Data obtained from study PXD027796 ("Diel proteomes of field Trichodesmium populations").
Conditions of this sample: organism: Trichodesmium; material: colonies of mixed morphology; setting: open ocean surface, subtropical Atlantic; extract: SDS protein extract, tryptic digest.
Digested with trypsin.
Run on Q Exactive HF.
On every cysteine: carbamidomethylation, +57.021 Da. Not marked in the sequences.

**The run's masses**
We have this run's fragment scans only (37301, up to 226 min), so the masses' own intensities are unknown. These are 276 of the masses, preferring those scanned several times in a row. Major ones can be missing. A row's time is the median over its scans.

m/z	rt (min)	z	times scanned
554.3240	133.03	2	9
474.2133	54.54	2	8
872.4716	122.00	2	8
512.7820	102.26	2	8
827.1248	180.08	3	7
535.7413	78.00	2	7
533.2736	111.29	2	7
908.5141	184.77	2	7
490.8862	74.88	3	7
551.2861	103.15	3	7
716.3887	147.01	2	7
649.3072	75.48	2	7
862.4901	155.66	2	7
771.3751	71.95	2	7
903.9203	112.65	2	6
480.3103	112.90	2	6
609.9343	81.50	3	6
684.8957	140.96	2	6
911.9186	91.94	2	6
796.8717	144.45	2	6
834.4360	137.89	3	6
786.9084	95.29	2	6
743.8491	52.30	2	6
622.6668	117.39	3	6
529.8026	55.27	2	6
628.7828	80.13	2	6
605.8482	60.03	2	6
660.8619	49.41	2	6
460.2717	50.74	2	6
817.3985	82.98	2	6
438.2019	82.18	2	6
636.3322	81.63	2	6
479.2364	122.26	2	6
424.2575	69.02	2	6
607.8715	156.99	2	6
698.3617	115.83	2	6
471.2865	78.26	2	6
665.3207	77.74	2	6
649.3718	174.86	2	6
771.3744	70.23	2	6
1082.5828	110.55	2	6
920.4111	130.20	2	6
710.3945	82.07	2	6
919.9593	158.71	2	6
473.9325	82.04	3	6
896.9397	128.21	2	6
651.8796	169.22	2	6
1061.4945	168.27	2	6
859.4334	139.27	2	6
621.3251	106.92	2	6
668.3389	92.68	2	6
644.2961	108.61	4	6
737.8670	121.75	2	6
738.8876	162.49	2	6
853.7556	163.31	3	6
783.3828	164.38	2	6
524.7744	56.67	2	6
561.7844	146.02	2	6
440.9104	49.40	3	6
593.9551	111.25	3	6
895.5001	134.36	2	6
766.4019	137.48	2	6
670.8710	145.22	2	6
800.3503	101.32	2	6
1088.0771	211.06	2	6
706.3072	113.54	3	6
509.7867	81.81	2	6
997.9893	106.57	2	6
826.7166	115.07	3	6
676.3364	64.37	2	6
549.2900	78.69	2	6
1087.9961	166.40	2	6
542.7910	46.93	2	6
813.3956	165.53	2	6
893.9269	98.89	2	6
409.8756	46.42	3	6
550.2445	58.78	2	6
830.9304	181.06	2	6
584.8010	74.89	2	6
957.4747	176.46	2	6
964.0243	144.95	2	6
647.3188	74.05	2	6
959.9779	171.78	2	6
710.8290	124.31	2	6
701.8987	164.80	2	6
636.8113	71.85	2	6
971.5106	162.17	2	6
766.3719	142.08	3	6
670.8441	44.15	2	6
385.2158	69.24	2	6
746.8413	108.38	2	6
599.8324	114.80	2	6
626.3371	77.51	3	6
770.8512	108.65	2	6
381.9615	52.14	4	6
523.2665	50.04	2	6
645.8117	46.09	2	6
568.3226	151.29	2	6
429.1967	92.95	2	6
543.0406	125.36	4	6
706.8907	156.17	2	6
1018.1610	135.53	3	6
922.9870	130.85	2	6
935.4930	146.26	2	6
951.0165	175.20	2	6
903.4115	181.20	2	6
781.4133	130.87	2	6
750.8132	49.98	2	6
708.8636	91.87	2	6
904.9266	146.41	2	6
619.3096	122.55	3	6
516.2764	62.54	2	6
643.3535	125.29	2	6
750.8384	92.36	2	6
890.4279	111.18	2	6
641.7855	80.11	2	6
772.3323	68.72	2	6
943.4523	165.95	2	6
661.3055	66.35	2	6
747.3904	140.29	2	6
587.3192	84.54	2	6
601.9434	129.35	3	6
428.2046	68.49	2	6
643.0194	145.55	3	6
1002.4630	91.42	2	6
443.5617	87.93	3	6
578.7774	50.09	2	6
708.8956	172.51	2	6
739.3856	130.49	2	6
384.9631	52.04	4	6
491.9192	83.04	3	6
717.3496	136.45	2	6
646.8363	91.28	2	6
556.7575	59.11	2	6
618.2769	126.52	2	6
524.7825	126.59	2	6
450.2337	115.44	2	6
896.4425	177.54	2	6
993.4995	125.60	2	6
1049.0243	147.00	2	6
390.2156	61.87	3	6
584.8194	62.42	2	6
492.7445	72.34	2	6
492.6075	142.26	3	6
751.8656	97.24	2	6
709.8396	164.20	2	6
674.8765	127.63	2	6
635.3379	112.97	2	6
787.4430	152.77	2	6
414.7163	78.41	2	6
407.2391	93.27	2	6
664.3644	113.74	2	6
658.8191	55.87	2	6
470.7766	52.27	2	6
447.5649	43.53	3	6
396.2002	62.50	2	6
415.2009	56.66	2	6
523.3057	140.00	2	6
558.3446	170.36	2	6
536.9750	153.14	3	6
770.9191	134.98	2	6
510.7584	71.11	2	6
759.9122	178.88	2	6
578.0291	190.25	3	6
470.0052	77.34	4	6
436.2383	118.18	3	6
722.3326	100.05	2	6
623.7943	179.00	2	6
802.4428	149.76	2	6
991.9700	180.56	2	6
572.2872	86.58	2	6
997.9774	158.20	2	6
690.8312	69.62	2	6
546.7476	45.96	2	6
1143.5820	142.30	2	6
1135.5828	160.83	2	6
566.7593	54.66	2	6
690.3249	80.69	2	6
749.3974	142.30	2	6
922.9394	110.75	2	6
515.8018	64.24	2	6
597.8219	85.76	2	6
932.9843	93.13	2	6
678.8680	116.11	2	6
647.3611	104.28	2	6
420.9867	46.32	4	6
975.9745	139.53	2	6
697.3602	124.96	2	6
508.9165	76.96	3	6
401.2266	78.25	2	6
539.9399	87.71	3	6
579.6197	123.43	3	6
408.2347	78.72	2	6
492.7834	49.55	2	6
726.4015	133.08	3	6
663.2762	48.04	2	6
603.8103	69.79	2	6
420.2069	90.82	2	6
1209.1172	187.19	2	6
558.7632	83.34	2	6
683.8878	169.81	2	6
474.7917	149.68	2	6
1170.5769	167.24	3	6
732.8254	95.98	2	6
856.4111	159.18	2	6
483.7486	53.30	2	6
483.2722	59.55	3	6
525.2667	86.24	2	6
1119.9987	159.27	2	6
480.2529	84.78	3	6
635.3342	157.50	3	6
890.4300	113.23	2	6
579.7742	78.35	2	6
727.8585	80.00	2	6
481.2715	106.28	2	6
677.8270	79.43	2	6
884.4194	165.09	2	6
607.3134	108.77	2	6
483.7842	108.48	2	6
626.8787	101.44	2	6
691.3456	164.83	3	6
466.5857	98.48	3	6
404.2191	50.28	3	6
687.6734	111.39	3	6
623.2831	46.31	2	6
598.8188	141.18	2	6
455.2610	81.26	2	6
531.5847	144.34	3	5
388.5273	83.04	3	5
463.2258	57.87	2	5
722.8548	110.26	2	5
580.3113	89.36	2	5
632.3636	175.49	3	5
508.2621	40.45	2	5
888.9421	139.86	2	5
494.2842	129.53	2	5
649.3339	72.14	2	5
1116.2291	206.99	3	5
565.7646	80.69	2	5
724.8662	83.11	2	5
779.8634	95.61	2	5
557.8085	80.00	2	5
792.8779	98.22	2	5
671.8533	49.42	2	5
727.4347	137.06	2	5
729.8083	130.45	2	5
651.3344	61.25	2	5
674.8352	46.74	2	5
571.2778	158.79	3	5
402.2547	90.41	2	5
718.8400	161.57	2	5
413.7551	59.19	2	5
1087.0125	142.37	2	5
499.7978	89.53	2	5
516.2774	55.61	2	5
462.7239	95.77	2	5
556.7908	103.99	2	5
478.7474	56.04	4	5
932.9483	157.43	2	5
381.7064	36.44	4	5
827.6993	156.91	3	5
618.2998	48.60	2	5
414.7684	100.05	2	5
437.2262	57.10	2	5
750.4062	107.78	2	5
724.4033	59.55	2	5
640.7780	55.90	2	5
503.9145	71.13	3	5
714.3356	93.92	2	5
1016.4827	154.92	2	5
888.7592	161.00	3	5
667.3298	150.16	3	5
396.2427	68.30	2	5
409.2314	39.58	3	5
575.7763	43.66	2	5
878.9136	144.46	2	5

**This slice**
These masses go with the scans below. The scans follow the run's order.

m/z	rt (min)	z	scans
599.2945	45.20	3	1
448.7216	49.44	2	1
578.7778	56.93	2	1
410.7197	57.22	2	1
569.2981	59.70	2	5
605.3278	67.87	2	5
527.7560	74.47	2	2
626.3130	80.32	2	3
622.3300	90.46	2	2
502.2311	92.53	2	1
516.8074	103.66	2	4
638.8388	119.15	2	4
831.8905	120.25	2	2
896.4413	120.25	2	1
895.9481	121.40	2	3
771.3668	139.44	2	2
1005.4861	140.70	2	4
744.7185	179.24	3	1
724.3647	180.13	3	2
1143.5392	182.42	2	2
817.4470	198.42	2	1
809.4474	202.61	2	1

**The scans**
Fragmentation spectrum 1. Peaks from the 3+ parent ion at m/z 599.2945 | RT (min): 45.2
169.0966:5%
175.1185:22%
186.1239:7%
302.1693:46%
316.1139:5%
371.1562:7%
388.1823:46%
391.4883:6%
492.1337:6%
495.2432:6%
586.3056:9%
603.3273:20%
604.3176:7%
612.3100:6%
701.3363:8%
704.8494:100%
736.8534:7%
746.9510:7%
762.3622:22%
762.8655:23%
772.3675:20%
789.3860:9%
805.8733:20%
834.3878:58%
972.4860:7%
Proposed sequence: KGSN[Deamidated]GQYATVADSANRR
Chance of being right: 99%
What each peak is: 175.12 is y1, 603.33 is y5, 302.17 is y5²⁺, 612.31 is y11²⁺, 704.85 is y13²⁺, 762.36 is y14²⁺, 805.87 is y15²⁺, 834.39 is y16²⁺, 186.12 is b2, 388.18 is b4, 586.31 is y5-NH3, 701.34 is y6-NH3, 772.37 is y7-NH3, 972.49 is y9-NH3, 169.10 is b2-NH3, 371.16 is b4-NH3, 762.87 is y14²⁺ M+1

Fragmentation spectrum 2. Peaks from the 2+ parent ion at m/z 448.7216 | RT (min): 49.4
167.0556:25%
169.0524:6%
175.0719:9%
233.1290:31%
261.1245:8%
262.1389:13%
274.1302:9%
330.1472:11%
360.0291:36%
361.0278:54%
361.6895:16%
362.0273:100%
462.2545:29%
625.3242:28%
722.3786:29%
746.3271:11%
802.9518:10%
Proposed sequence: SSPYSIDK
Chance of being right: 98%
What each peak is: 262.14 is y2, 462.25 is y4, 625.32 is y5, 722.38 is y6, 361.69 is y6²⁺, 175.07 is b2

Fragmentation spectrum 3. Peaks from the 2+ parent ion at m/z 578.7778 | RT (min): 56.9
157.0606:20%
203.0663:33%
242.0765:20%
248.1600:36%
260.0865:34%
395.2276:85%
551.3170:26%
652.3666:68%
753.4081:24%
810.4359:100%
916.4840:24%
Proposed sequence: SDGSGTTGVFTK
Chance of being right: 99%
What each peak is: 248.16 is y2, 395.23 is y3, 551.32 is y5, 652.37 is y6, 753.41 is y7, 810.44 is y8, 203.07 is b2, 260.09 is b3, 242.08 is b3-H2O

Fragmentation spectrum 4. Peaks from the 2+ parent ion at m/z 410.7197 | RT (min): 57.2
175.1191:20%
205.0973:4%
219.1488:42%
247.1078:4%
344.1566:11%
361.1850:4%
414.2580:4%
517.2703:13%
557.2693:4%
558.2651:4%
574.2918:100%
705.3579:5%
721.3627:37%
Proposed sequence: VFGGVGER
Chance of being right: 99%
What each peak is: 175.12 is y1, 574.29 is y6, 721.36 is y7, 361.19 is b4, 517.27 is b6, 344.16 is y3-NH3, 557.27 is y6-NH3, 219.15 is a2, 205.10 is internal FG

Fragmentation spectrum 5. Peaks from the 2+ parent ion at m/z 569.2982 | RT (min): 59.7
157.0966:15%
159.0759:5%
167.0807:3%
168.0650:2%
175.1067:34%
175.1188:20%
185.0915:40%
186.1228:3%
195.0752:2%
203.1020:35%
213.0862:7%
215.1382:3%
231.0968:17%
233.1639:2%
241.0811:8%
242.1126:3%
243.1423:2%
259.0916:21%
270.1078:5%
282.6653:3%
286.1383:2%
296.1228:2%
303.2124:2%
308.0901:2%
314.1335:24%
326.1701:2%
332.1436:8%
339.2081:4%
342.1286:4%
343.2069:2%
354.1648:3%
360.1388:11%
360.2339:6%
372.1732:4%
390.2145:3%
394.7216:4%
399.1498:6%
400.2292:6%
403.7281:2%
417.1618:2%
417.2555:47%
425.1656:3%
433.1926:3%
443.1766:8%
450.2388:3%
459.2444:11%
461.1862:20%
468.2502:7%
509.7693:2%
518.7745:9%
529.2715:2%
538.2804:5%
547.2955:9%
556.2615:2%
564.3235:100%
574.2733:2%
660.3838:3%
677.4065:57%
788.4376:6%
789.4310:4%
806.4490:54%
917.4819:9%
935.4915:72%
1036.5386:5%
Proposed sequence: TTQ[Deamidated]EIFGGKR
Chance of being right: 99%
What each peak is: 175.12 is y1, 303.21 is y2, 360.23 is y3, 417.26 is y4, 564.32 is y5, 282.67 is y5²⁺, 677.41 is y6, 339.21 is y6²⁺, 806.45 is y7, 403.73 is y7²⁺, 935.49 is y8, 468.25 is y8²⁺, 1036.54 is y9, 518.77 is y9²⁺, 203.10 is b2, 332.14 is b3, 461.19 is b4, 574.27 is b5, 343.21 is y3-NH3, 400.23 is y4-NH3, 547.30 is y5-NH3, 660.38 is y6-NH3, 788.44 is y7-H2O, 394.72 is y7-H2O²⁺, 917.48 is y8-H2O, 459.24 is y8-H2O²⁺, 509.77 is y9-H2O²⁺, 185.09 is b2-H2O, 314.13 is b3-H2O, 443.18 is b4-H2O, 556.26 is b5-H2O, 175.11 is a2, 433.19 is a4, 186.12 is internal GK, 213.09 is internal TQ[Deamidated]-H2O, 231.10 is internal TQ[Deamidated], 241.08 is internal Q[Deamidated]E-H2O, 243.14 is internal GGK, 259.09 is internal Q[Deamidated]E, 342.13 is internal TQ[Deamidated]E-H2O, 354.16 is internal Q[Deamidated]EI-H2O, 360.14 is internal TQ[Deamidated]E, 372.17 is internal Q[Deamidated]EI, 390.21 is internal FGGK

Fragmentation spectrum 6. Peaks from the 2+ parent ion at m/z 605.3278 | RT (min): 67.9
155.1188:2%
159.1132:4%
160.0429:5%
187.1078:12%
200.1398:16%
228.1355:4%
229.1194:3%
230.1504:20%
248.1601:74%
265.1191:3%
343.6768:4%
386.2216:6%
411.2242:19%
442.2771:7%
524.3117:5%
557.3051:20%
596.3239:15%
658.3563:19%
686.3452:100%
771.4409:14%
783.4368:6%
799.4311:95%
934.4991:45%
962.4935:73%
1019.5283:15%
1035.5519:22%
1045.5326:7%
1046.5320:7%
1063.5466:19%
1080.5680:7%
Proposed sequence: VSVRDEIYTK
Chance of being right: 99%
What each peak is: 248.16 is y2, 411.22 is y3, 524.31 is y4, 187.11 is b2, 442.28 is b4, 557.31 is b5, 686.35 is b6, 343.68 is b6²⁺, 799.43 is b7, 962.49 is b8, 1063.55 is b9, 230.15 is y2-H2O, 1045.53 is b9-H2O, 159.11 is a2, 658.36 is a6, 771.44 is a7, 934.50 is a8, 1035.55 is a9, 596.32 is precursor-H2O²⁺, 265.12 is internal YT, 1046.53 is b9-H2O M+1

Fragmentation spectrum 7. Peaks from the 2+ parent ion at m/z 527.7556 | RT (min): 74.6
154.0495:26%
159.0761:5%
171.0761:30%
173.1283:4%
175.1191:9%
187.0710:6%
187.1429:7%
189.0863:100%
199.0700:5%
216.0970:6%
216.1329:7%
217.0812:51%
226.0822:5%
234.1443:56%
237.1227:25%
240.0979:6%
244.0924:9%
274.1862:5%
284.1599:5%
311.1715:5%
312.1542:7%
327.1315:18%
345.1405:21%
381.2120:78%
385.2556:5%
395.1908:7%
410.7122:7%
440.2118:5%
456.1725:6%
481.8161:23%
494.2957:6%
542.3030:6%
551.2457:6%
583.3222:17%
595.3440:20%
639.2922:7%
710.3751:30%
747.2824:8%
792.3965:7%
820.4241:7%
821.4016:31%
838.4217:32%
Proposed sequence: SEQDTIFSK
Chance of being right: 95%
What each peak is: 234.14 is y2, 381.21 is y3, 494.30 is y4, 595.34 is y5, 710.38 is y6, 838.42 is y7, 217.08 is b2, 345.14 is b3, 216.13 is y2-H2O, 820.42 is y7-H2O, 821.40 is y7-NH3, 410.71 is y7-H2O²⁺, 199.07 is b2-H2O, 327.13 is b3-H2O, 189.09 is a2, 216.10 is internal QD-CO, 244.09 is internal QD

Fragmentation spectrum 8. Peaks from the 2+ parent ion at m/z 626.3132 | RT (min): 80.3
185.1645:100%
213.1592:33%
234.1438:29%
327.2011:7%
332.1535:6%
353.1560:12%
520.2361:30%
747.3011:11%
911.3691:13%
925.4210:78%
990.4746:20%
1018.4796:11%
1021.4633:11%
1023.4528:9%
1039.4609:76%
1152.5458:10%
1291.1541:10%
Proposed sequence: VINPENLSESK + a sodium ion in place of a proton (+21.982 Da) (site open)
Chance of being right: 40%
Not ruled out: anything else (60%)
What each peak is: 234.14 is y2, 925.42 is y8, 1039.46 is y9, 520.24 is y9²⁺, 1152.55 is y10, 213.16 is b2, 327.20 is b3, 1018.48 is b9, 185.16 is a2

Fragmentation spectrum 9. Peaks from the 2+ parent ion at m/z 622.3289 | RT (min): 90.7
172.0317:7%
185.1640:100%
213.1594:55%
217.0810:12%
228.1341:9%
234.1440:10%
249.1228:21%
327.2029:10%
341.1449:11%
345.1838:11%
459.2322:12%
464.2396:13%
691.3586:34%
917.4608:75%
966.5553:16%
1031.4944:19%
Proposed sequence: VINPENLSE[Methyl]SK
Chance of being right: 85%
Not ruled out: anything else (15%)
What each peak is: 234.14 is y2, 464.24 is y4, 691.36 is y6, 917.46 is y8, 459.23 is y8²⁺, 1031.49 is y9, 213.16 is b2, 327.20 is b3, 185.16 is a2, 228.13 is internal IN, 341.14 is internal NPE

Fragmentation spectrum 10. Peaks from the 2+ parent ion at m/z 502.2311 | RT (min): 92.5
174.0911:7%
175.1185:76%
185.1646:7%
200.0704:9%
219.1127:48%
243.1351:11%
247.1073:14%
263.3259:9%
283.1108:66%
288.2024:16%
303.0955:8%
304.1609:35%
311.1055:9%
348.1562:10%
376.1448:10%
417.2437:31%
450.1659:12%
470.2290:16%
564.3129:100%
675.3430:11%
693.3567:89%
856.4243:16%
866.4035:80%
Proposed sequence: M[Oxidation]YEFIER
Chance of being right: 99%
What each peak is: 175.12 is y1, 304.16 is y2, 417.24 is y3, 564.31 is y4, 693.36 is y5, 856.42 is y6, 311.11 is b2, 675.34 is y5-H2O, 247.11 is b2-CH4SO, 283.11 is a2, 470.23 is precursor-CH4SO²⁺, 243.14 is internal IE

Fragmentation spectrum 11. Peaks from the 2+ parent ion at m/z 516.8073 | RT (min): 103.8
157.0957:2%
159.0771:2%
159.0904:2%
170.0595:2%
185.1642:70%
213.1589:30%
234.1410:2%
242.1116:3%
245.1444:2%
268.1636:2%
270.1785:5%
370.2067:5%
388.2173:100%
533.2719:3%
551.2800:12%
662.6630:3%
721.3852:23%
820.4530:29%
Proposed sequence: VIVGLYPGSK
Chance of being right: 99%
What each peak is: 234.14 is y2, 388.22 is y4, 551.28 is y5, 721.39 is y7, 820.45 is y8, 213.16 is b2, 370.21 is y4-H2O, 533.27 is y5-H2O, 185.16 is a2, 157.10 is internal VG, 242.11 is internal PGS, 270.18 is internal IVG

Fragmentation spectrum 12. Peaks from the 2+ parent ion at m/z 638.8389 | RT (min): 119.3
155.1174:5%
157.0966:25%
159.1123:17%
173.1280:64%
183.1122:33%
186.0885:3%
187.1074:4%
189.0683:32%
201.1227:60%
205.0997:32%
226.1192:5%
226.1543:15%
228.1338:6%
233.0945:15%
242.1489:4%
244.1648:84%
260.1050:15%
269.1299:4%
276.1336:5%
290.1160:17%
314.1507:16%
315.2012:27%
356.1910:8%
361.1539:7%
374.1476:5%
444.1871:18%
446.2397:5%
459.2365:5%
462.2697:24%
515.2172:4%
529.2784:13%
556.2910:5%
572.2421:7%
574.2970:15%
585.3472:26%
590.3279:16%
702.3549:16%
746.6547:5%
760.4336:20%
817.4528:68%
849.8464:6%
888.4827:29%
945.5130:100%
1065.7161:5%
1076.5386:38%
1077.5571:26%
Proposed sequence: VTMGAGGLQFAPK
Chance of being right: 99%
What each peak is: 244.16 is y2, 315.20 is y3, 462.27 is y4, 590.33 is y5, 760.43 is y7, 817.45 is y8, 888.48 is y9, 945.51 is y10, 201.12 is b2, 226.15 is y2-H2O, 183.11 is b2-H2O, 314.15 is b3-H2O, 173.13 is a2, 186.09 is internal GAG, 189.07 is internal MG, 205.10 is internal TM-CO, 228.13 is internal GGL, 233.09 is internal TM, 242.15 is internal LQ, 260.11 is internal MGA, 276.13 is internal QF, 290.12 is internal TMG, 356.19 is internal GGLQ, 361.15 is internal TMGA, 446.24 is internal GLQF

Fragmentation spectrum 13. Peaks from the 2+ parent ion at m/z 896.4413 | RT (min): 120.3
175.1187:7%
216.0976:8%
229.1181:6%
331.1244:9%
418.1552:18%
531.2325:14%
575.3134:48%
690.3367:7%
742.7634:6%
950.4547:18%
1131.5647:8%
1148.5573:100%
Proposed sequence: LSSQDIPTPYN[Deamidated]GTLER
Chance of being right: 90%
What each peak is: 175.12 is y1, 575.31 is y5, 690.34 is y6, 950.45 is y8, 1148.56 is y10, 216.10 is internal SQ, 229.12 is internal DI, 331.12 is internal SQD, 418.16 is internal SSQD

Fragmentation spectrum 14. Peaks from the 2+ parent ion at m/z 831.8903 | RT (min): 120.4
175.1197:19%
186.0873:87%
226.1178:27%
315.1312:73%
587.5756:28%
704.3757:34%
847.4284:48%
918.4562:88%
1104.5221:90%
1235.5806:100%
Proposed sequence: ANELMDAANETGSAIR
Chance of being right: 90%
What each peak is: 175.12 is y1, 847.43 is y8, 918.46 is y9, 1104.52 is y11, 1235.58 is y12, 186.09 is b2, 315.13 is b3

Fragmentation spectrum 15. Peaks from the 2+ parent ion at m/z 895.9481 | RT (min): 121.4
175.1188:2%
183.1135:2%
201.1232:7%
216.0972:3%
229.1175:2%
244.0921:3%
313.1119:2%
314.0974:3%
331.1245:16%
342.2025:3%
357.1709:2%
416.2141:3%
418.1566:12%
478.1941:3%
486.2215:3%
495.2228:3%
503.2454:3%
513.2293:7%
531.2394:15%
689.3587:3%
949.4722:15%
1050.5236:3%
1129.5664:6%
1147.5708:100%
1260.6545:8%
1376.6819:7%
Relative to scan 13, this peptide measures about 0.99 Da lighter. Recurring here: scan 13's y1. Shifted by that mass: scan 13's y6 to 689.36, y8 to 949.47, y10 to 1147.57.
Proposed sequence: LSSQDIPTPYNGTLER
Chance of being right: 99%
What each peak is: 175.12 is y1, 689.36 is y6, 949.47 is y8, 1050.52 is y9, 1147.57 is y10, 1260.65 is y11, 201.12 is b2, 416.21 is b4, 531.24 is b5, 1129.57 is y10-H2O, 183.11 is b2-H2O, 513.23 is b5-H2O, 503.25 is a5, 216.10 is internal SQ, 229.12 is internal DI, 244.09 is internal QD, 313.11 is internal SQD-H2O, 331.12 is internal SQD, 418.16 is internal SSQD

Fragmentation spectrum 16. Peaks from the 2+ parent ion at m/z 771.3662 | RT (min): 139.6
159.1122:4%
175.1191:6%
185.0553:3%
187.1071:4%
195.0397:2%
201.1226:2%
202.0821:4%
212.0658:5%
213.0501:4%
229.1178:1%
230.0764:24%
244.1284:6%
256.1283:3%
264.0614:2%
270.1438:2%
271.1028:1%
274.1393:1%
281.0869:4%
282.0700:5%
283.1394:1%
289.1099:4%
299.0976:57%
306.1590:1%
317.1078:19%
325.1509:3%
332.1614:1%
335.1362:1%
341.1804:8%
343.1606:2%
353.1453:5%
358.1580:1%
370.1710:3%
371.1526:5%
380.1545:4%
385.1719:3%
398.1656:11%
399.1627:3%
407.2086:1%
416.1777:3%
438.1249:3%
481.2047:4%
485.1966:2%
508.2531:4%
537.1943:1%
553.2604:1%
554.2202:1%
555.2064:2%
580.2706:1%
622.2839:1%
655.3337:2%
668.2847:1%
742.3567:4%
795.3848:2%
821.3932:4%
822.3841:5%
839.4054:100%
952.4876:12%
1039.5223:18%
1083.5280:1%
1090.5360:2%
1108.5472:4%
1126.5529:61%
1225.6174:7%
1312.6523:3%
Proposed sequence: DNSVSSLPSFTTMR
Chance of being right: 99%
What each peak is: 175.12 is y1, 306.16 is y2, 407.21 is y3, 508.25 is y4, 742.36 is y6, 839.41 is y7, 952.49 is y8, 1039.52 is y9, 1126.55 is y10, 1225.62 is y11, 1312.65 is y12, 230.08 is b2, 317.11 is b3, 416.18 is b4, 821.39 is y7-H2O, 822.38 is y7-NH3, 1108.55 is y10-H2O, 212.07 is b2-H2O, 213.05 is b2-NH3, 299.10 is b3-H2O, 398.17 is b4-H2O, 485.20 is b5-H2O, 202.08 is a2, 289.11 is a3, 159.11 is internal SV-CO, 187.11 is internal SV, 201.12 is internal SL, 256.13 is internal SVS-H2O, 274.14 is internal SVS, 332.16 is internal PSF

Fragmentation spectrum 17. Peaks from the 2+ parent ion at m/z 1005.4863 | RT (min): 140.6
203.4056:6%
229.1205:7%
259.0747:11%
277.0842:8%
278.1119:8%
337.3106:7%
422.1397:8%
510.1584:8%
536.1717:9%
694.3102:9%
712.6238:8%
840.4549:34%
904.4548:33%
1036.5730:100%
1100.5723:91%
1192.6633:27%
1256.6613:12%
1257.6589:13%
Proposed sequence: EM[Oxidation]YNSLGVPVPGM[Oxidation]VESIR
Chance of being right: 60%
Not ruled out: anything else (40%)
What each peak is: 904.45 is y8, 1100.57 is y10, 1256.66 is y12, 277.08 is b2, 840.45 is y8-CH4SO, 1036.57 is y10-CH4SO, 1192.66 is y12-CH4SO, 259.07 is b2-H2O, 422.14 is b3-H2O, 536.17 is b4-H2O, 229.12 is internal VE, 278.11 is internal YN, 1257.66 is y12 M+1

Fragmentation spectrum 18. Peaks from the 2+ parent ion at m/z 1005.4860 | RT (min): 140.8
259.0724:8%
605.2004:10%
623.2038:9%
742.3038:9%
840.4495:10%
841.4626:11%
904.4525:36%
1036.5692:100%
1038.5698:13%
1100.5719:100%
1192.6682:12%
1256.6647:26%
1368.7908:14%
Proposed sequence: EM[Oxidation]YNSLGVPVP[Oxidation]GMVESIR
Chance of being right: 25%
Not ruled out: EM[Oxidation]YNSLGVPVPGM[Oxidation]VESIR (10%); anything else (65%)
The peaks do not settle the modification site.
What each peak is (best match): 904.45 is y8, 1100.57 is y10, 1256.66 is y12, 259.07 is b2-H2O, 623.20 is b5-H2O

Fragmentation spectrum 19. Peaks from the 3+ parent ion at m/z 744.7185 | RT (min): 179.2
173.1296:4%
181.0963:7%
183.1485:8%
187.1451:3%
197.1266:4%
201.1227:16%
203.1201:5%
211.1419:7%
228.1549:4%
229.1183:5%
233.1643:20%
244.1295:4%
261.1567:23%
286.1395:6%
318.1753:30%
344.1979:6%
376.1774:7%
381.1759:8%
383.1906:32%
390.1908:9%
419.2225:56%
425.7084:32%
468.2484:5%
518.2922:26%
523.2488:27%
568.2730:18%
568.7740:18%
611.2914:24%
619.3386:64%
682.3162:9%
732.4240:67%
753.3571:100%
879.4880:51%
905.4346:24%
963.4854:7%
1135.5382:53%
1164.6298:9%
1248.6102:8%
Proposed sequence: VMPMEQAAPLGDIFITVTGNK
Chance of being right: 90%
What each peak is: 261.16 is y2, 318.18 is y3, 419.22 is y4, 518.29 is y5, 619.34 is y6, 732.42 is y7, 879.49 is y8, 1164.63 is y11, 244.13 is y2-NH3, 203.12 is a2, 173.13 is internal TV-CO, 183.15 is internal PL-CO, 201.12 is internal TV, 211.14 is internal PL, 229.12 is internal DI, 286.14 is internal LGD, 383.19 is internal PLGD

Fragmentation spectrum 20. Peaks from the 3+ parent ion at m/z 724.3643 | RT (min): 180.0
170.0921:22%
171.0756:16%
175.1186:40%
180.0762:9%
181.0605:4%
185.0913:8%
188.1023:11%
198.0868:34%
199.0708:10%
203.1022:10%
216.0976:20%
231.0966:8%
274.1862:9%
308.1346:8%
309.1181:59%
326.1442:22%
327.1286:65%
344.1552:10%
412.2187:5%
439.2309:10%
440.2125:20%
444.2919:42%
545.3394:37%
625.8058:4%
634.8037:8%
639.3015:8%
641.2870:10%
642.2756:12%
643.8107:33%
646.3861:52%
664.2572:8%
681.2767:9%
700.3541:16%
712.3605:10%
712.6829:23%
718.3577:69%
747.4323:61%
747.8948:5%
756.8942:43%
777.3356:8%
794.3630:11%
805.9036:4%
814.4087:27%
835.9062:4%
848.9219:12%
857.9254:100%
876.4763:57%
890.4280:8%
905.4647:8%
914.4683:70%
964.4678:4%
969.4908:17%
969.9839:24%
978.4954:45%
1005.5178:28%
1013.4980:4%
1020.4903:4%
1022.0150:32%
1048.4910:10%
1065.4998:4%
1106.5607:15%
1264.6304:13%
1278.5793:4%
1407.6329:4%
Proposed sequence: QSQLSDLIGTTEETTTGIVR, carrying a sodium ion in place of a proton (+21.982 Da) at an undetermined site
Chance of being right: 90%
What each peak is: 175.12 is y1, 274.19 is y2, 444.29 is y4, 545.34 is y5, 646.39 is y6, 747.43 is y7, 876.48 is y8, 1005.52 is y9, 1106.56 is y10, 1264.63 is y12, 814.41 is y15²⁺, 857.93 is y16²⁺, 914.47 is y17²⁺, 978.50 is y18²⁺, 1022.02 is y19²⁺, 216.10 is b2, 344.16 is b3, 681.28 is b6, 794.36 is b7, 964.47 is b9, 848.92 is y16-H2O²⁺, 905.46 is y17-H2O²⁺, 969.49 is y18-H2O²⁺, 969.98 is y18-NH3²⁺, 1013.50 is y19-NH3²⁺, 198.09 is b2-H2O, 199.07 is b2-NH3, 326.14 is b3-H2O, 327.13 is b3-NH3, 439.23 is b4-H2O, 440.21 is b4-NH3, 664.26 is b6-NH3, 777.34 is b7-NH3, 890.43 is b8-NH3, 1048.49 is b10-NH3, 1278.58 is b12-NH3, 1407.63 is b13-NH3, 188.10 is a2, 718.36 is precursor-H2O³⁺, 185.09 is internal TT-H2O, 203.10 is internal TT, 231.10 is internal TE

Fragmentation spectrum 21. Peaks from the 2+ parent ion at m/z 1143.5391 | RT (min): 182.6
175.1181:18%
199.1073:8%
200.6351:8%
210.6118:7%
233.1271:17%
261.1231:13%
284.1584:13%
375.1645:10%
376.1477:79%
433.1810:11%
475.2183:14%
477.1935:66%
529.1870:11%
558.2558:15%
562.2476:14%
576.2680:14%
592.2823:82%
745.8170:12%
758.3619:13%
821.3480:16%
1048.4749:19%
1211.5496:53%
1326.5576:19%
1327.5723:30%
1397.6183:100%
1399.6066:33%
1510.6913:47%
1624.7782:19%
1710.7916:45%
Proposed sequence: TPYDVSLIADYNIGGDGWSSR
Chance of being right: 99%
What each peak is: 175.12 is y1, 592.28 is y5, 821.35 is y8, 1048.47 is y10, 1211.55 is y11, 1326.56 is y12, 1397.62 is y13, 1510.69 is y14, 1710.79 is y16, 199.11 is b2, 477.19 is b4, 576.27 is b5, 558.26 is b5-H2O, 758.36 is b7-H2O, 233.13 is internal PY-CO, 261.12 is internal PY, 376.15 is internal PYD, 475.22 is internal PYDV, 562.25 is internal PYDVS, 1327.57 is y12 M+1

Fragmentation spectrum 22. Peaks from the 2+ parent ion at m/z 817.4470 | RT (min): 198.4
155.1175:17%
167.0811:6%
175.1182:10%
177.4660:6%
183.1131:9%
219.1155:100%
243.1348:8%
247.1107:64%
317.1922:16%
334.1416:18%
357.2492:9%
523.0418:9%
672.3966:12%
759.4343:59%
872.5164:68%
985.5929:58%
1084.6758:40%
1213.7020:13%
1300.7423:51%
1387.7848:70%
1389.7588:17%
Proposed sequence: M[Oxidation]VSSEVLLSLLEAAR
Chance of being right: 99%
What each peak is: 175.12 is y1, 317.19 is y3, 672.40 is y6, 759.43 is y7, 872.52 is y8, 985.59 is y9, 1084.68 is y10, 1213.70 is y11, 1300.74 is y12, 1387.78 is y13, 247.11 is b2, 334.14 is b3, 183.11 is b2-CH4SO, 219.12 is a2, 243.13 is internal LE

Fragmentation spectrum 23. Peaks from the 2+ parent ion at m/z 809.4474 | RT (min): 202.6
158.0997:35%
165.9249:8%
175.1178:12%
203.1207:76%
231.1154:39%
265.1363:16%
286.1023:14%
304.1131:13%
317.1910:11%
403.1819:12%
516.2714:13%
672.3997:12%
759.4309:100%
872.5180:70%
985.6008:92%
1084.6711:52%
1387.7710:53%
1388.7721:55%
Against scan 22, the neutral mass is about 16.00 Da lighter. The peaks in common include scan 22's y1, y3, y6, y7, y8, y9, y10 and y13. Shifted by that mass: that scan's b2 to 231.12.
Proposed sequence: MVSSEVLLSLLEAAR
Chance of being right: 99%
What each peak is: 175.12 is y1, 317.19 is y3, 672.40 is y6, 759.43 is y7, 872.52 is y8, 985.60 is y9, 1084.67 is y10, 1387.77 is y13, 231.12 is b2, 203.12 is a2, 286.10 is internal SSE-H2O, 304.11 is internal SSE, 403.18 is internal VSSE, 1388.77 is y13 M+1

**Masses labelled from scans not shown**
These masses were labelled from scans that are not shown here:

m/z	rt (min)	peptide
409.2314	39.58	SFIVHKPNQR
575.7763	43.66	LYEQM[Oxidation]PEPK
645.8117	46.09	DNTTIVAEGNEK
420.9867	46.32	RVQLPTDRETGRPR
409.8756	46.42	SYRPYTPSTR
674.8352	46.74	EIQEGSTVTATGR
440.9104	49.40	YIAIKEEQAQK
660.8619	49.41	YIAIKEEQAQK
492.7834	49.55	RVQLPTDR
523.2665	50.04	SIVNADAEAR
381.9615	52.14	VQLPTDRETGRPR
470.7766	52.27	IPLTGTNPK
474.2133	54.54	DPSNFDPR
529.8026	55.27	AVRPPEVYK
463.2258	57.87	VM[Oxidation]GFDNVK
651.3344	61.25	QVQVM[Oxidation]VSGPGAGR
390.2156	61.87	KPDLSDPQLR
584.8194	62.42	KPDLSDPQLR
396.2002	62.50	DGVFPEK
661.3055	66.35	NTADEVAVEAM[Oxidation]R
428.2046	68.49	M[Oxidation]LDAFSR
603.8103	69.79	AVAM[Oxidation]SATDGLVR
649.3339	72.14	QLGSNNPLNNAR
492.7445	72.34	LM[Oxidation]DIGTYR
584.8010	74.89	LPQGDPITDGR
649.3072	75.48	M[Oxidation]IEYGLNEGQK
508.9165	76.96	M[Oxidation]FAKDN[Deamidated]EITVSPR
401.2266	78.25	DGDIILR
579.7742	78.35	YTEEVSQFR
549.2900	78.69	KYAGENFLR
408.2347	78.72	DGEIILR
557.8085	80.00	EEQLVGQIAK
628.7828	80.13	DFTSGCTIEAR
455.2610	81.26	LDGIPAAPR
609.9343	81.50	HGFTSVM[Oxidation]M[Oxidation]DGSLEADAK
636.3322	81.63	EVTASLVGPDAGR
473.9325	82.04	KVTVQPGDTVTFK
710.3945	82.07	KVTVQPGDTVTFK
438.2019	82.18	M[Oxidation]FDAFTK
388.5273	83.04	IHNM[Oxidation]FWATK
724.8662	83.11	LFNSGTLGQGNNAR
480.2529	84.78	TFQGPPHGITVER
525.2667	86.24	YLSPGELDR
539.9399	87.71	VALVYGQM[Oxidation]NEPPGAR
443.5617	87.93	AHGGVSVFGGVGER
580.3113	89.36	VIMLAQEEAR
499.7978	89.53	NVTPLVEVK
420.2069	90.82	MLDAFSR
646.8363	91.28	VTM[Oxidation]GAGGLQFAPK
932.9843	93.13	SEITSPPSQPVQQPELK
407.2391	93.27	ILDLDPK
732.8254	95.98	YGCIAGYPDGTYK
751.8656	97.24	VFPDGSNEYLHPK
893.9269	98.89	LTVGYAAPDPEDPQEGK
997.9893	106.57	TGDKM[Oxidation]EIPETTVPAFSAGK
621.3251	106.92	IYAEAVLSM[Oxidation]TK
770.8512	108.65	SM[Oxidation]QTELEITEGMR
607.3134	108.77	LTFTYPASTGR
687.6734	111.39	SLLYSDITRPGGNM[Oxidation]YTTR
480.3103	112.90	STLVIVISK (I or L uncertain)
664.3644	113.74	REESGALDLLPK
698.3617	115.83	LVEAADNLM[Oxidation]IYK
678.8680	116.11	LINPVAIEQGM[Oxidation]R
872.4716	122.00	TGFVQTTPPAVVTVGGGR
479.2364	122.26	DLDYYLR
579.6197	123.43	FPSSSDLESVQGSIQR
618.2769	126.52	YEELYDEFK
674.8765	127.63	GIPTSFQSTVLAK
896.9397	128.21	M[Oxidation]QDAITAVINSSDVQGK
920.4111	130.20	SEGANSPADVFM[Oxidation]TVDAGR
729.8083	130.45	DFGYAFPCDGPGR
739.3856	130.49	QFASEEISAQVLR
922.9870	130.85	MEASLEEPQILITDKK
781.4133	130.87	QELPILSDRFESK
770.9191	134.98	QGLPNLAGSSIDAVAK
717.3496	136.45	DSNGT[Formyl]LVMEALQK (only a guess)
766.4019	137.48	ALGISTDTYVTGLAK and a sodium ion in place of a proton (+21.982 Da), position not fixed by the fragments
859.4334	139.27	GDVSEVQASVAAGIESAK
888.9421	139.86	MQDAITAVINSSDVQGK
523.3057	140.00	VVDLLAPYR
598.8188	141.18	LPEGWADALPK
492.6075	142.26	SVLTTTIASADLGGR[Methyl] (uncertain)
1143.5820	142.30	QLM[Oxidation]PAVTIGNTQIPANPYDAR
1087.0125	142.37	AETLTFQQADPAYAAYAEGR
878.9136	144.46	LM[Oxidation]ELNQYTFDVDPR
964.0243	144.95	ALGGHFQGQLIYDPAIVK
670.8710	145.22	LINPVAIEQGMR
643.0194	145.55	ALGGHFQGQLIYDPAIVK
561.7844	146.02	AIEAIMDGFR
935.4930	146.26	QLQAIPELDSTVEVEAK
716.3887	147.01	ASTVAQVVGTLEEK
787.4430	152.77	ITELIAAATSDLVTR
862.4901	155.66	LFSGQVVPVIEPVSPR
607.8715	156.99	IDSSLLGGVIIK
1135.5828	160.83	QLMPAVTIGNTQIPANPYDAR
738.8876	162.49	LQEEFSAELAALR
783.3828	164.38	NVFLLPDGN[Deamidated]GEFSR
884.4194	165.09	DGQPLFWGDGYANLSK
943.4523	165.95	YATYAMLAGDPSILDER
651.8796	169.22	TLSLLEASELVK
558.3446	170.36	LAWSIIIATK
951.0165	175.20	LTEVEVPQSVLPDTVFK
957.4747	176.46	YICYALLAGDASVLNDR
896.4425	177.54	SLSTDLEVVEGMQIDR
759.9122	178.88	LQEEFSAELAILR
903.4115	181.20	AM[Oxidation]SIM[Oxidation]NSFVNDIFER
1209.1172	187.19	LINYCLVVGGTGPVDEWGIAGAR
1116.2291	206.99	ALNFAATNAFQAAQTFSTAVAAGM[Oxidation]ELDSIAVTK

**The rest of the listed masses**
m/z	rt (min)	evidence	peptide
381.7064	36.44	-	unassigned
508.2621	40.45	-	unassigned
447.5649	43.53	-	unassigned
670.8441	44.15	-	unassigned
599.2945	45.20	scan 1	KGSN[Deamidated]GQYATVADSANRR
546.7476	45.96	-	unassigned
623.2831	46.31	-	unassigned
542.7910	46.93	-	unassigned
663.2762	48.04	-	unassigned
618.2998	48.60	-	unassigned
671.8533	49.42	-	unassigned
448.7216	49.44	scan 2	SSPYSIDK
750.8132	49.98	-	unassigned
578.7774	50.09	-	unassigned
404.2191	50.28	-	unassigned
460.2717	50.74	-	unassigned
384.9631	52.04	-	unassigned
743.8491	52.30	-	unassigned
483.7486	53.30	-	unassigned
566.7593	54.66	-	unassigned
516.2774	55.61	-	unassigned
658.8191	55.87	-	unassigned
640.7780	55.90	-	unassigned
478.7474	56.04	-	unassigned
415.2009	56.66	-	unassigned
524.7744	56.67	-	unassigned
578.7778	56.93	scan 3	SDGSGTTGVFTK
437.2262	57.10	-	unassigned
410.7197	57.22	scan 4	VFGGVGER
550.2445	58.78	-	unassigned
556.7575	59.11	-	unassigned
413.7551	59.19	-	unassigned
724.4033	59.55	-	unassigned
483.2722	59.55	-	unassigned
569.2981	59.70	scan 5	TTQ[Deamidated]EIFGGKR
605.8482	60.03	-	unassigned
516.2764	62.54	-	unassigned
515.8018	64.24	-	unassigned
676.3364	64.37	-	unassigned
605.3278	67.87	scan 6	VSVRDEIYTK
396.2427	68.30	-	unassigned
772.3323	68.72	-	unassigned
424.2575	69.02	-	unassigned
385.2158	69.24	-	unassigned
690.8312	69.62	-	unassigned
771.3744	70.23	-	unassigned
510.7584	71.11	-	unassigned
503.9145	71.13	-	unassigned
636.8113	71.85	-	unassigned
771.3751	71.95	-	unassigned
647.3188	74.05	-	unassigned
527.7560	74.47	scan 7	SEQDTIFSK
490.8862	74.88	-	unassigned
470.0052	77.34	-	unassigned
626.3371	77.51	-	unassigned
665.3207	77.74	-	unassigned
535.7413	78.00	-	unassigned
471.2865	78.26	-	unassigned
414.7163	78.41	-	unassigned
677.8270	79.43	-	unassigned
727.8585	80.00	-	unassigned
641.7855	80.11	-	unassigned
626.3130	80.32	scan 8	VINPENLSESK plus a sodium ion in place of a proton (+21.982 Da), site not determined (only a guess)
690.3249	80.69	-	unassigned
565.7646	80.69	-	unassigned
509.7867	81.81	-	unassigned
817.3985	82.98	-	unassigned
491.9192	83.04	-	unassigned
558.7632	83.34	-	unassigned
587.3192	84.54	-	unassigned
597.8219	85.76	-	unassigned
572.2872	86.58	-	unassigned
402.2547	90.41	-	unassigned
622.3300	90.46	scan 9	VINPENLSE[Methyl]SK
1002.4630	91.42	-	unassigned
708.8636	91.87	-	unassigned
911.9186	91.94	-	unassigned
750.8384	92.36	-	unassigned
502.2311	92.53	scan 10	M[Oxidation]YEFIER
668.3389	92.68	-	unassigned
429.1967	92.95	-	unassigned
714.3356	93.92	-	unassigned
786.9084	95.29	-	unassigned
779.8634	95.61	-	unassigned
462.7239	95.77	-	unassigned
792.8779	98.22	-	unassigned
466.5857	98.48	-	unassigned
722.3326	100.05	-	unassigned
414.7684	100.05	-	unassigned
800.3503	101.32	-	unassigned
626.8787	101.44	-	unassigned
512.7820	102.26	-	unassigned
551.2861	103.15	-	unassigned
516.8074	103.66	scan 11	VIVGLYPGSK
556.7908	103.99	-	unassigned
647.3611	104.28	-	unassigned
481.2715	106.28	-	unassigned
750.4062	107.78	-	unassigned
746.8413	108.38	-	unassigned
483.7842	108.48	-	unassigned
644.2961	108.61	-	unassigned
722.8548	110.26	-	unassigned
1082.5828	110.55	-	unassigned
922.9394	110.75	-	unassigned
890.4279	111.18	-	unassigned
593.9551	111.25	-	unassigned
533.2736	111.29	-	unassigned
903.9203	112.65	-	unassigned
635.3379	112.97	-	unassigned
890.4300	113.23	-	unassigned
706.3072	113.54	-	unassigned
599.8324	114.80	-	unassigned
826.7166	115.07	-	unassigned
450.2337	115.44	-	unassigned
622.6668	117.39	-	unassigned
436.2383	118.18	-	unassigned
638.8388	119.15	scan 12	VTMGAGGLQFAPK
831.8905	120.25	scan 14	ANELMDAANETGSAIR
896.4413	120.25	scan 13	LSSQDIPTPYN[Deamidated]GTLER
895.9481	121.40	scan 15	LSSQDIPTPYNGTLER
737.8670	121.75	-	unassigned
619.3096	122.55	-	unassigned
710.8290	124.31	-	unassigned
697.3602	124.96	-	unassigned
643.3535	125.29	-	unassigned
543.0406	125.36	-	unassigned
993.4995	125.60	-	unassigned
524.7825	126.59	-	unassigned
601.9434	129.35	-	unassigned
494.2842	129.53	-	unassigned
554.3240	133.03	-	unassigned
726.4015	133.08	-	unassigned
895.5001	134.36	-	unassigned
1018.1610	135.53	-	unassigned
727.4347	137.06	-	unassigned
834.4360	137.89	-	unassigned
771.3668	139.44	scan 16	DNSVSSLPSFTTMR
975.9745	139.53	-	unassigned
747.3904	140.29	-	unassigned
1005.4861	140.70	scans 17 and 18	EM[Oxidation]YNSLGVPVPGM[Oxidation]VESIR (uncertain)
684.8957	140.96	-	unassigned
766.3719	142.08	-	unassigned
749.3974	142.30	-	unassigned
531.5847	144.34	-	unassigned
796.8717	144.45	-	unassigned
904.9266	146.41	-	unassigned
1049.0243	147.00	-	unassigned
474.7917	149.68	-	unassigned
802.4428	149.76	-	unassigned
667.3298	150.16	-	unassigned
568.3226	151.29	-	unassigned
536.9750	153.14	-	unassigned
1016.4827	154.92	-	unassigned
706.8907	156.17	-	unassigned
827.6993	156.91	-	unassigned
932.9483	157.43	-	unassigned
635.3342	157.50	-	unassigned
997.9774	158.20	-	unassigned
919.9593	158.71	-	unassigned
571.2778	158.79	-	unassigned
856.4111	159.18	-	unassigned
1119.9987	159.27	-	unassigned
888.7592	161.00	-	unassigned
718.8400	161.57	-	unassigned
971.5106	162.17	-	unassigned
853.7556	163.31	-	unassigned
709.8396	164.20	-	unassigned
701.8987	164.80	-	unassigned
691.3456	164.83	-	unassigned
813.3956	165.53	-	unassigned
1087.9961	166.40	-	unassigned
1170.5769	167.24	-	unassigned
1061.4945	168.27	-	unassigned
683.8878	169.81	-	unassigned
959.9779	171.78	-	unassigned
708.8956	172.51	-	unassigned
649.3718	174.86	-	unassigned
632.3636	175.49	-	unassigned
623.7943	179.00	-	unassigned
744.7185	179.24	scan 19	VMPMEQAAPLGDIFITVTGNK
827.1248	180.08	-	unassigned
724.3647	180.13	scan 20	QSQLSDLIGTTEETTTGIVR with a sodium ion in place of a proton (+21.982 Da) (unlocalised)
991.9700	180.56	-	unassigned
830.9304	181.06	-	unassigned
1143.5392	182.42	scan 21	TPYDVSLIADYNIGGDGWSSR
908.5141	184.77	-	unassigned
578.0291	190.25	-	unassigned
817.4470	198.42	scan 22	M[Oxidation]VSSEVLLSLLEAAR
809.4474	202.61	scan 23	MVSSEVLLSLLEAAR
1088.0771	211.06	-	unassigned